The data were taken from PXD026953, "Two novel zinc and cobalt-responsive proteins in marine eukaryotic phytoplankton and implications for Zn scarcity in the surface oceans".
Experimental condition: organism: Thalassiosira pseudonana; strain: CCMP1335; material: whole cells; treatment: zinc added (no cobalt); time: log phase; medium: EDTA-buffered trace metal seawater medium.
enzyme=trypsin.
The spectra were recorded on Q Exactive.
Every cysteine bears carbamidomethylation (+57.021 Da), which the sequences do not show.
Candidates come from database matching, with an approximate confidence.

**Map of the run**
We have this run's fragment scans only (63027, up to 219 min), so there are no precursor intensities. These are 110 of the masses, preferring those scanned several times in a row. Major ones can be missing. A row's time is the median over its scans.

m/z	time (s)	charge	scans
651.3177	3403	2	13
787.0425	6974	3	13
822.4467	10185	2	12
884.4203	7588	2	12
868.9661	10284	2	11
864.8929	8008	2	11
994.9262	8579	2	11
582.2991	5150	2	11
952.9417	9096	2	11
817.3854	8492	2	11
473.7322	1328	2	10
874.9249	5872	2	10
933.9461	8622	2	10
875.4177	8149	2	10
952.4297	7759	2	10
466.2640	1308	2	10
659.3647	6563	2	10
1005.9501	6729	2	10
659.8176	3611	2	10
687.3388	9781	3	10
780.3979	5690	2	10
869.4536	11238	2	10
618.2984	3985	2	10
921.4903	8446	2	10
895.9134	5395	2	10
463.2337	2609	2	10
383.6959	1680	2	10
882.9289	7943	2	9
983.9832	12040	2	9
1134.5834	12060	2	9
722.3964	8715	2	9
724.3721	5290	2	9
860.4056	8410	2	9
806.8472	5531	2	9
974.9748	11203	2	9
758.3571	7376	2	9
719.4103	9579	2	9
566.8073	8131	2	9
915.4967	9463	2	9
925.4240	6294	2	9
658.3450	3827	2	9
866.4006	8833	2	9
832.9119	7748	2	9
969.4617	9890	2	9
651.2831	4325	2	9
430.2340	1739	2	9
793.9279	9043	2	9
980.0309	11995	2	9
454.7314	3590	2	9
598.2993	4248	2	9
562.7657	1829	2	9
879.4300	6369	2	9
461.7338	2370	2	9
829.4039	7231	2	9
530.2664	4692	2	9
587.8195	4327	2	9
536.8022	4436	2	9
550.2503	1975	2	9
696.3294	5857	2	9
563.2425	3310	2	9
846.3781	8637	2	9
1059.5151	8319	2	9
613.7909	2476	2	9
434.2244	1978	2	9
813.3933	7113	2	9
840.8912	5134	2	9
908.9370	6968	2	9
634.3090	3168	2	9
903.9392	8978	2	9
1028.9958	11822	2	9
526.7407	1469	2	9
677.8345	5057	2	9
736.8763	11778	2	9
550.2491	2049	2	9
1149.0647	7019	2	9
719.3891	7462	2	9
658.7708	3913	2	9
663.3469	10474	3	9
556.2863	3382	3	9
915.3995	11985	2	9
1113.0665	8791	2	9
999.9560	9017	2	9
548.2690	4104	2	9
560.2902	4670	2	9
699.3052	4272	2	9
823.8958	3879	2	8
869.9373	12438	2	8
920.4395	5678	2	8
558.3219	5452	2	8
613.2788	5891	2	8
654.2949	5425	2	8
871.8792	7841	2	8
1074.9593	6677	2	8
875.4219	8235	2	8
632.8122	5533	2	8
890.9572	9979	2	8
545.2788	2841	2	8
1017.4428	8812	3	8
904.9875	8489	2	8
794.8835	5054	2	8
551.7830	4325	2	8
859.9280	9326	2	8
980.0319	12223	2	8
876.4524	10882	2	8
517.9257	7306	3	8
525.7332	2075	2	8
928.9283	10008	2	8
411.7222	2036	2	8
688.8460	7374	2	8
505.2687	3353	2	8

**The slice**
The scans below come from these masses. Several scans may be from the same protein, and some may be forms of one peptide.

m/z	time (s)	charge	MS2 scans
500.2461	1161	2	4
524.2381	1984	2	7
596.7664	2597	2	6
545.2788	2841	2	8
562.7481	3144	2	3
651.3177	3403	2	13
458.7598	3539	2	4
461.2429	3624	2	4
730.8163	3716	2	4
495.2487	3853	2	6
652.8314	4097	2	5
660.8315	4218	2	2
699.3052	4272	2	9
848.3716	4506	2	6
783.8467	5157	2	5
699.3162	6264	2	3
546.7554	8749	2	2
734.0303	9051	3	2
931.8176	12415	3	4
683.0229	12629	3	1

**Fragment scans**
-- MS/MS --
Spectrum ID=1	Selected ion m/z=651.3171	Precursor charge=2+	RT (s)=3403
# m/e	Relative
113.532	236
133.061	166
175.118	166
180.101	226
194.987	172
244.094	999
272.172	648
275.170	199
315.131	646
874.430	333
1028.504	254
Putative peptide: DQALDGQDAIQK
Assignment confidence: 90%
Labelled peaks: 244.094 = b2, 315.131 = b3, 874.430 = y8, 275.170 = y2

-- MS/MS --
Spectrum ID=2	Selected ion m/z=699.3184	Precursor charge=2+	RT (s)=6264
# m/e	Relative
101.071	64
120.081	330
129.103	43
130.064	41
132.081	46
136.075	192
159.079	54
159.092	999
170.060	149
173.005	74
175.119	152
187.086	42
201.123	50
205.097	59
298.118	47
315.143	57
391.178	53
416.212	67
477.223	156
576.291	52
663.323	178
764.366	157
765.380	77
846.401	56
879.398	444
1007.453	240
Putative peptide: FGWQDTSVCAAR
Assignment confidence: 99%
Labelled peaks: 159.092 = imm W, 879.398 = y8, 120.081 = imm F, 1007.453 = y9, 663.323 = y6, 764.366 = y7, 477.223 = y4, 175.119 = y1, 101.071 = imm Q, 205.097 = b2, 315.143 = internal WQ, 391.178 = b3, 576.291 = y5, 187.086 = b2-H2O

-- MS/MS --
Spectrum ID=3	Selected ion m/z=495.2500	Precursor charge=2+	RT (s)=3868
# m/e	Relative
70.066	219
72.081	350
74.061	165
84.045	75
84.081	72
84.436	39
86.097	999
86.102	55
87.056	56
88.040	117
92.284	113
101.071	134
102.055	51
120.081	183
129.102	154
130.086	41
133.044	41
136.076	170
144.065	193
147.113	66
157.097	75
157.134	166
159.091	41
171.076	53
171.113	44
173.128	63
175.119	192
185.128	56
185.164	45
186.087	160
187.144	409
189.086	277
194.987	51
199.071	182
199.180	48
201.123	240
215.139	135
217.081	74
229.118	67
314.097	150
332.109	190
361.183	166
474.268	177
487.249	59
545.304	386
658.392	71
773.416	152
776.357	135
Putative peptide: DTDIALGER
Assignment confidence: 99%
Labelled peaks: 86.097 = imm L/I, 545.304 = y5, 189.086 = a2, 201.123 = internal DI-CO, 175.119 = y1, 332.109 = b3, 199.071 = b2-H2O, 474.268 = y4, 361.183 = y3, 157.134 = internal IA-CO, 74.061 = imm T, 773.416 = y7, 314.097 = b3-H2O, 88.040 = a1, 84.045 = imm E-H2O, 217.081 = b2, 658.392 = y6, 229.118 = internal DI, 185.128 = internal IA, 102.055 = imm E, 171.113 = internal LG

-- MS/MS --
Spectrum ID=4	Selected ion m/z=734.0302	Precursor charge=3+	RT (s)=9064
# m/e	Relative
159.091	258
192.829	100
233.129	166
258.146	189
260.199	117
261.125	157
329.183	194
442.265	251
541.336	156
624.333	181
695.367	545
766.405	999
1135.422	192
Putative peptide: SGIALVDKCCGSAIAASNYLK picked at isotope +2
Assignment confidence: 90%
Labelled peaks: 766.405 = y7, 695.367 = y6, 442.265 = b5, 329.183 = b4, 258.146 = b3, 624.333 = y5, 541.336 = b6, 260.199 = y2

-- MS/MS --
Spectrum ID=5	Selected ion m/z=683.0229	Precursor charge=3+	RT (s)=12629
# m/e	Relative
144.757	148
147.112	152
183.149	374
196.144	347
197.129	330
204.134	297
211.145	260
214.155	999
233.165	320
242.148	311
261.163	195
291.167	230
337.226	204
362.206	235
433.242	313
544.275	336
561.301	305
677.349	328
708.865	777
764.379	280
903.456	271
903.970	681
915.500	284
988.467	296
Putative peptide: QILFEPLFAEYIQAASGK plus a sodium ion in place of a proton (+21.982 Da), site not determined
Assignment confidence: 90%
Labelled peaks: 214.155 = a2, 708.865 = y13^2, 183.149 = internal PL-CO, 544.275 = y6-NH3, 677.349 = precursor-NH3^3, 433.242 = y5, 242.148 = b2, 561.301 = y6, 204.134 = y2, 988.467 = y9, 764.379 = y14-H2O^2, 903.456 = y16^2, 211.145 = internal PL, 362.206 = y4, 291.167 = y3, 337.226 = b3-H2O, 147.112 = y1

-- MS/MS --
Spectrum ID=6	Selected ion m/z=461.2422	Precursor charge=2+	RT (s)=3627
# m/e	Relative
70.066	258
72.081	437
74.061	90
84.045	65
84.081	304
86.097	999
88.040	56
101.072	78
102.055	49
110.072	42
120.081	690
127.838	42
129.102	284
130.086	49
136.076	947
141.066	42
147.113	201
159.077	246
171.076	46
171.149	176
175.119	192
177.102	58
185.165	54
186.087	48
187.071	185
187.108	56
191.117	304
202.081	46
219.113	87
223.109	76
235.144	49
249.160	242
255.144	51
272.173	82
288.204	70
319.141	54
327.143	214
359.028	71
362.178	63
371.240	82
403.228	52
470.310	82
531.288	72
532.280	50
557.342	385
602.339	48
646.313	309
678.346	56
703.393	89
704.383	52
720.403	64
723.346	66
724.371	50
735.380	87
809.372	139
Putative peptide: GGSYSVVPR
Assignment confidence: 99%
Labelled peaks: 136.076 = imm Y, 72.081 = imm V, 557.342 = y5, 70.066 = imm P, 175.119 = y1, 371.240 = y3, 272.173 = y2, 470.310 = y4, 720.403 = y6, 255.144 = y2-NH3, 202.081 = b3

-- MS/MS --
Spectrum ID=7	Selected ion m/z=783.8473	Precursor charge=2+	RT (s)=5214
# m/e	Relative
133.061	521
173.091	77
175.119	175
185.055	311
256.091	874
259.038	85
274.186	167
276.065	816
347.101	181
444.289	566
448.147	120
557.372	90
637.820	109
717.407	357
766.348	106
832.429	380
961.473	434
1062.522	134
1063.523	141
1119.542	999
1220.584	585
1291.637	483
Putative peptide: DCATGTEDCIGIVR
Assignment confidence: 99%
Labelled peaks: 1119.542 = y10, 276.065 = b2, 1220.584 = y11, 444.289 = y4, 1291.637 = y12, 961.473 = y8, 832.429 = y7, 717.407 = y6, 347.101 = b3, 175.119 = y1, 274.186 = y2, 1063.523 = y9 isotope, 1062.522 = y9, 448.147 = b4, 557.372 = y5, 173.091 = internal AT

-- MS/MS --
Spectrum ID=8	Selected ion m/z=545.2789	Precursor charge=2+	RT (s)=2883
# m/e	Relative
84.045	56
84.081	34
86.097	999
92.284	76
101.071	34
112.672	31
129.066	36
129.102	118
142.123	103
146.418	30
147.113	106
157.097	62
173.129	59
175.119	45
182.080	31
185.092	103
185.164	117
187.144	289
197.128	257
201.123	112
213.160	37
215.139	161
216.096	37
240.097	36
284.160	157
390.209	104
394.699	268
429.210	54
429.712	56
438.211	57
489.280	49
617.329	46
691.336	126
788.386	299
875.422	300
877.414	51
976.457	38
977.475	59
Putative peptide: ITSPSDVTNR
Assignment confidence: 99%
Labelled peaks: 86.097 = imm L/I, 875.422 = y8, 788.386 = y7, 187.144 = a2, 394.699 = y7^2, 197.128 = b2-H2O, 215.139 = b2, 284.160 = b3-H2O, 691.336 = y6, 201.123 = internal VT, 390.209 = y3, 185.092 = internal SP, 157.097 = internal SP-CO, 173.129 = internal VT-CO, 438.211 = y8^2, 429.712 = y8-H2O^2 isotope, 429.210 = y8-H2O^2, 489.280 = y4, 175.119 = y1, 976.457 = y9, 216.096 = internal TN

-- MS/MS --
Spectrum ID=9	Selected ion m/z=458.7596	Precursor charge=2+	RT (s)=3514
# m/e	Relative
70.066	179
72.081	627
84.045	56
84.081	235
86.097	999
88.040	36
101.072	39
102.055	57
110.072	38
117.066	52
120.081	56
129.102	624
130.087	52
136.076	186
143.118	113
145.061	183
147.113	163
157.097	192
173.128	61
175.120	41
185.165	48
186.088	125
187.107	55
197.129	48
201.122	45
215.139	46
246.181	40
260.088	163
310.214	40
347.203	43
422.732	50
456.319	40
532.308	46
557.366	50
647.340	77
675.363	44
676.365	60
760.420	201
Putative peptide: SGDVTPLVK picked at isotope +1
Assignment confidence: 99%
Labelled peaks: 86.097 = imm L/I, 72.081 = imm V, 129.102 = y1-H2O, 84.081 = imm K-NH3, 145.061 = b2, 70.066 = imm P, 260.088 = b3, 147.113 = y1, 173.128 = internal VT-CO, 117.066 = a2, 130.087 = y1-NH3, 557.366 = y5, 201.122 = internal VT, 246.181 = y2, 456.319 = y4, 310.214 = internal PLV, 88.040 = imm D

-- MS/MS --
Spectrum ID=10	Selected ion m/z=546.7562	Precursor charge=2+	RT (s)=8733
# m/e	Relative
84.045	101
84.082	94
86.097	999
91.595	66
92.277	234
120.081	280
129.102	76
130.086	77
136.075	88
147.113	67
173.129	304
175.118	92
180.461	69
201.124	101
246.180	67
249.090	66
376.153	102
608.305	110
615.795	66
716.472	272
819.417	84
Putative peptide: no confident match

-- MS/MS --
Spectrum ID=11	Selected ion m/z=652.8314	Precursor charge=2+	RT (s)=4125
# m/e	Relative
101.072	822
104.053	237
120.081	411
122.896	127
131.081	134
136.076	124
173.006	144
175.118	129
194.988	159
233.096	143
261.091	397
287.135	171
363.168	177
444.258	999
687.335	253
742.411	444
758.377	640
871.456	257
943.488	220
Putative peptide: FSQALAQDPATR
Assignment confidence: 99%
Labelled peaks: 444.258 = y4, 101.072 = imm Q, 758.377 = y7, 120.081 = imm F, 871.456 = y8, 687.335 = y6, 363.168 = b3, 287.135 = internal SQA, 175.118 = y1

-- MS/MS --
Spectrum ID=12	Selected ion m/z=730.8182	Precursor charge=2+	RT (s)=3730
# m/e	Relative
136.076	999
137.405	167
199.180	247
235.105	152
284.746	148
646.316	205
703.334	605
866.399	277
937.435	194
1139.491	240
Putative peptide: SAYSDAYGPTTGDR
Assignment confidence: 90%
Labelled peaks: 136.076 = imm Y, 703.334 = y7, 866.399 = y8, 1139.491 = y11, 646.316 = y6, 937.435 = y9, 235.105 = internal AY

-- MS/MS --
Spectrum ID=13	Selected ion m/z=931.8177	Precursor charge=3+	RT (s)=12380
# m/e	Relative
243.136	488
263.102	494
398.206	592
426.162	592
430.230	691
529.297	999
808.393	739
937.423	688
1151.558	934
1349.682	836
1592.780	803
Putative peptide: AVSSALPM[Oxidation]LSINPTSGVTLENAGDYLR picked at isotope +1
Assignment confidence: 50%
Labelled peaks: 529.297 = b6, 1151.558 = y10, 1592.780 = y15, 808.393 = y7, 937.423 = y8, 398.206 = b5-H2O

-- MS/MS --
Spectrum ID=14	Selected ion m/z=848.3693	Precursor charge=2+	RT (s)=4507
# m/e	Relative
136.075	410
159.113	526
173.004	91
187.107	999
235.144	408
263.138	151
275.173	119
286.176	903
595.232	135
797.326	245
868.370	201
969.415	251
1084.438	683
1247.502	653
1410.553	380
Putative peptide: SVVYYDTATTCCAGK
Assignment confidence: 99%
Labelled peaks: 187.107 = b2, 286.176 = b3, 1084.438 = y10, 1247.502 = y11, 159.113 = a2, 136.075 = imm Y, 235.144 = internal VY-CO, 1410.553 = y12, 969.415 = y9, 797.326 = y7, 868.370 = y8, 263.138 = internal VY, 595.232 = y5, 275.173 = y3

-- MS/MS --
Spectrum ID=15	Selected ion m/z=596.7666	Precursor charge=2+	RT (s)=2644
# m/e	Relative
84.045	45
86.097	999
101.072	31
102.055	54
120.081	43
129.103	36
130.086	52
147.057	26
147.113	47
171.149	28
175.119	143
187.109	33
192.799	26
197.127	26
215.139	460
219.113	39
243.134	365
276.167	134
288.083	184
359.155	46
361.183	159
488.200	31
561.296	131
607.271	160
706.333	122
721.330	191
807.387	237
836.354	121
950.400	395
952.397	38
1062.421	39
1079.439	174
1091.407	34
Putative peptide: IENDCSIGER
Assignment confidence: 99%
Labelled peaks: 86.097 = imm L/I, 215.139 = a2, 950.400 = y8, 243.134 = b2, 721.330 = y6, 1079.439 = y9, 361.183 = y3, 175.119 = y1, 561.296 = y5, 836.354 = y7, 102.055 = imm E, 84.045 = imm E-H2O, 1062.421 = y9-NH3

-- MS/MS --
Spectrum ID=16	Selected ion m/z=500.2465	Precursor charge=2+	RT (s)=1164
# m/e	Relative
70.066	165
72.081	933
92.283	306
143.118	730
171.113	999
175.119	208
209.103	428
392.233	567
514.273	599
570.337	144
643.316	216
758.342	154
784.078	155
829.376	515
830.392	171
Putative peptide: VAADEPNQR
Assignment confidence: 99%
Labelled peaks: 171.113 = b2, 72.081 = imm V, 143.118 = a2, 514.273 = y4, 829.376 = y7, 643.316 = y5, 175.119 = y1, 70.066 = imm P, 758.342 = y6

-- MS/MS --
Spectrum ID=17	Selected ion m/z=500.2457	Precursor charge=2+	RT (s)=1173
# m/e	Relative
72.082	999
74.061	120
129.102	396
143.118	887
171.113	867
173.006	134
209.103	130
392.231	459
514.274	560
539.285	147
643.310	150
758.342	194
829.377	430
Same precursor as scan 16 and at about the same time. Recurring here: scan 16's b2, y4, y5, y6 and y7.
Putative peptide: VAADEPNQR
Assignment confidence: 99%
Labelled peaks: 72.082 = imm V, 143.118 = a2, 171.113 = b2, 514.274 = y4, 829.377 = y7, 758.342 = y6, 643.310 = y5

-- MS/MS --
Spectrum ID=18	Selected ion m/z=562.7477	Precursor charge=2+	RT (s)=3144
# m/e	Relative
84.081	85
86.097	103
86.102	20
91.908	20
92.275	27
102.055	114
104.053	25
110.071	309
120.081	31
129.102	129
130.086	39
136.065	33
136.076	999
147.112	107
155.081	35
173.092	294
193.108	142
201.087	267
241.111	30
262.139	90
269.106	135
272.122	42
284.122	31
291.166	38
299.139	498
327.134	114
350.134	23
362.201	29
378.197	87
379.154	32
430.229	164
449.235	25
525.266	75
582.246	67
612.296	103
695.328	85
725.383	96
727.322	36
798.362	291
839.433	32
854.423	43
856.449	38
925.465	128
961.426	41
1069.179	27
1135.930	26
Putative peptide: YYADYASSGK
Assignment confidence: 99%
Labelled peaks: 136.076 = imm Y, 299.139 = a2, 798.362 = y8, 129.102 = y1-H2O, 327.134 = b2, 147.112 = y1, 612.296 = y6, 378.197 = y4, 84.081 = imm K-NH3, 961.426 = y9, 130.086 = y1-NH3, 291.166 = y3, 727.322 = y7, 449.235 = y5, 350.134 = internal YAD

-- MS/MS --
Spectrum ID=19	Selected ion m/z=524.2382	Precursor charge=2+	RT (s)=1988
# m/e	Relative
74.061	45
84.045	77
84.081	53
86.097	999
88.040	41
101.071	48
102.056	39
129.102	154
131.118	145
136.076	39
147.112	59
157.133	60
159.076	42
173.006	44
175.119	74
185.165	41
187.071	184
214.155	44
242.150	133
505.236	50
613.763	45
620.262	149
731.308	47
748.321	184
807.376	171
Putative peptide: DALQDTNDR
Assignment confidence: 95%
Labelled peaks: 86.097 = imm L/I, 187.071 = b2, 748.321 = y6, 620.262 = y5, 242.150 = internal LQ, 84.045 = imm Q-NH3, 175.119 = y1, 505.236 = y4, 101.071 = imm Q, 74.061 = imm T, 214.155 = internal LQ-CO, 159.076 = a2, 88.040 = a1

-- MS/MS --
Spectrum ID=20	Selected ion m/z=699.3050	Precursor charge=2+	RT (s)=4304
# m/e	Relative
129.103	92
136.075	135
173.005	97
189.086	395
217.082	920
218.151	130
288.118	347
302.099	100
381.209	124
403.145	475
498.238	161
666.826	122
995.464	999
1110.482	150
Putative peptide: TDADPSSVDSFEK
Assignment confidence: 90%
Labelled peaks: 995.464 = y9, 217.082 = b2, 403.145 = b4, 189.086 = a2, 288.118 = b3, 498.238 = y9^2, 1110.482 = y10, 302.099 = internal DAD, 129.103 = y1-H2O

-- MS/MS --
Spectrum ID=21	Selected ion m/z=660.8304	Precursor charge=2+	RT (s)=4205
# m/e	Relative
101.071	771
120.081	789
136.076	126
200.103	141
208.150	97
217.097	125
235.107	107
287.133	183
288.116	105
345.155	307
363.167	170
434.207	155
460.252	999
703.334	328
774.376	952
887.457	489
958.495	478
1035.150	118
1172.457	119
Compared with scan 11, this peptide measures about 16.00 Da heavier. Shared peaks include that scan's b3. Shifted by that mass: scan 11's y4 to 460.252, y6 to 703.334, y7 to 774.376, y8 to 887.457.
Putative peptide: FSQALAQDP[Oxidation]ATR
Assignment confidence: 70%
Labelled peaks: 460.252 = y4, 774.376 = y7, 120.081 = imm F, 101.071 = imm Q, 887.457 = y8, 958.495 = y9, 703.334 = y6, 345.155 = b3-H2O, 287.133 = internal SQA, 363.167 = b3, 434.207 = b4, 200.103 = internal QA, 217.097 = b2-H2O, 235.107 = b2

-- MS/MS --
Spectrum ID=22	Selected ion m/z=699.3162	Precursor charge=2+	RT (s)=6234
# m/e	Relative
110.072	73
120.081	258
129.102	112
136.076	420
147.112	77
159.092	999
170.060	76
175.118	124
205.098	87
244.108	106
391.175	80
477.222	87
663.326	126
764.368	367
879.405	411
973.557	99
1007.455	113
Same precursor as scan 2. Shared peaks include scan 2's b2, b3, y1, y4, y6, y7, y8 and y9.
Putative peptide: FGWQDTSVCAAR
Assignment confidence: 99%
Labelled peaks: 159.092 = imm W, 879.405 = y8, 764.368 = y7, 120.081 = imm F, 663.326 = y6, 175.118 = y1, 1007.455 = y9, 244.108 = internal GW, 477.222 = y4, 205.098 = b2, 391.175 = b3

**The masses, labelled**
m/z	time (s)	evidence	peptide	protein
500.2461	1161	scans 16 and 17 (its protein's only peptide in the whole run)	VAADEPNQR	Uncharacterized protein (B8CCB3) (rests on one peptide)
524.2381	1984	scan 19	DALQDTNDR	NADPH nitrite reductase (B8BTJ8)
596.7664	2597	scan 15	IENDCSIGER	PYK1
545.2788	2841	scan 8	ITSPSDVTNR	PYK1
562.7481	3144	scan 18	YYADYASSGK	Uncharacterized protein (B8CAS8)
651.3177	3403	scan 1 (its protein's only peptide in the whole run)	DQALDGQDAIQK	Ribosome recycling factor domain-containing protein (B8BSB1) (rests on one peptide)
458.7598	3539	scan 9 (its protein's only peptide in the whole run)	SGDVTPLVK picked at isotope +1	Threonine synthase (B8CBR8) (rests on one peptide)
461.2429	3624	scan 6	GGSYSVVPR	NADPH nitrite reductase (B8BTJ8)
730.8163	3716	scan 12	SAYSDAYGPTTGDR	URE
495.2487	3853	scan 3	DTDIALGER	NADPH nitrite reductase (B8BTJ8)
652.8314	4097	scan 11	FSQALAQDPATR	psaB
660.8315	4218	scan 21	FSQALAQDP[Oxidation]ATR (uncertain)	psaB, if the peptide is right
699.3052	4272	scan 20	TDADPSSVDSFEK	NADPH nitrite reductase (B8BTJ8)
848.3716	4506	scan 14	SVVYYDTATTCCAGK	Uncharacterized protein (B8CAS8)
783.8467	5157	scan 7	DCATGTEDCIGIVR	Uncharacterized protein (B8CAS8)
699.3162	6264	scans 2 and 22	FGWQDTSVCAAR	Uncharacterized protein (B8CAS8)
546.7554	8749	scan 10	unknown	-
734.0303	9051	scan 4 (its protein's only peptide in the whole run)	SGIALVDKCCGSAIAASNYLK picked at isotope +2	Limiting CO2-inducible protein B/C beta carbonyic anhydrase domain-containing protein (B8LE19) (rests on one peptide)
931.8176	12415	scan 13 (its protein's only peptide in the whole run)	AVSSALPM[Oxidation]LSINPTSGVTLENAGDYLR picked at isotope +1 (uncertain)	2-dehydro-3-deoxyphosphogluconate aldolase (B8CGI1), if the peptide is right (rests on one peptide)
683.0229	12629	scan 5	QILFEPLFAEYIQAASGK with a sodium ion in place of a proton (+21.982 Da) (unlocalised)	psaB

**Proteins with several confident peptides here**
- Scans 2, 7, 14, 18 and 22: 4 peptides of Uncharacterized protein (THAPSDRAFT_24564, B8CAS8, Thalassiosira pseudonana). These scans cover residues 56-69, 201-215, 242-251 and 426-437 of its 572 residues.
- Scans 3, 6, 19 and 20: 4 peptides of NADPH nitrite reductase (NIR_1, B8BTJ8, Thalassiosira pseudonana). These scans cover residues 258-266, 523-535, 571-579 and 587-595 of its 1006 residues.
- Scans 5 and 11: 2 peptides of Photosystem I P700 chlorophyll a apoprotein A2 (psaB, A0T0M9, Thalassiosira pseudonana). These scans cover residues 8-19 and 451-468 of its 733 residues. Scan 21 may belong here too.
- Scans 8 and 15: 2 peptides of Pyruvate kinase (PYK1, B8BZT6, Thalassiosira pseudonana). These scans cover residues 22-31 and 178-187 of its 510 residues.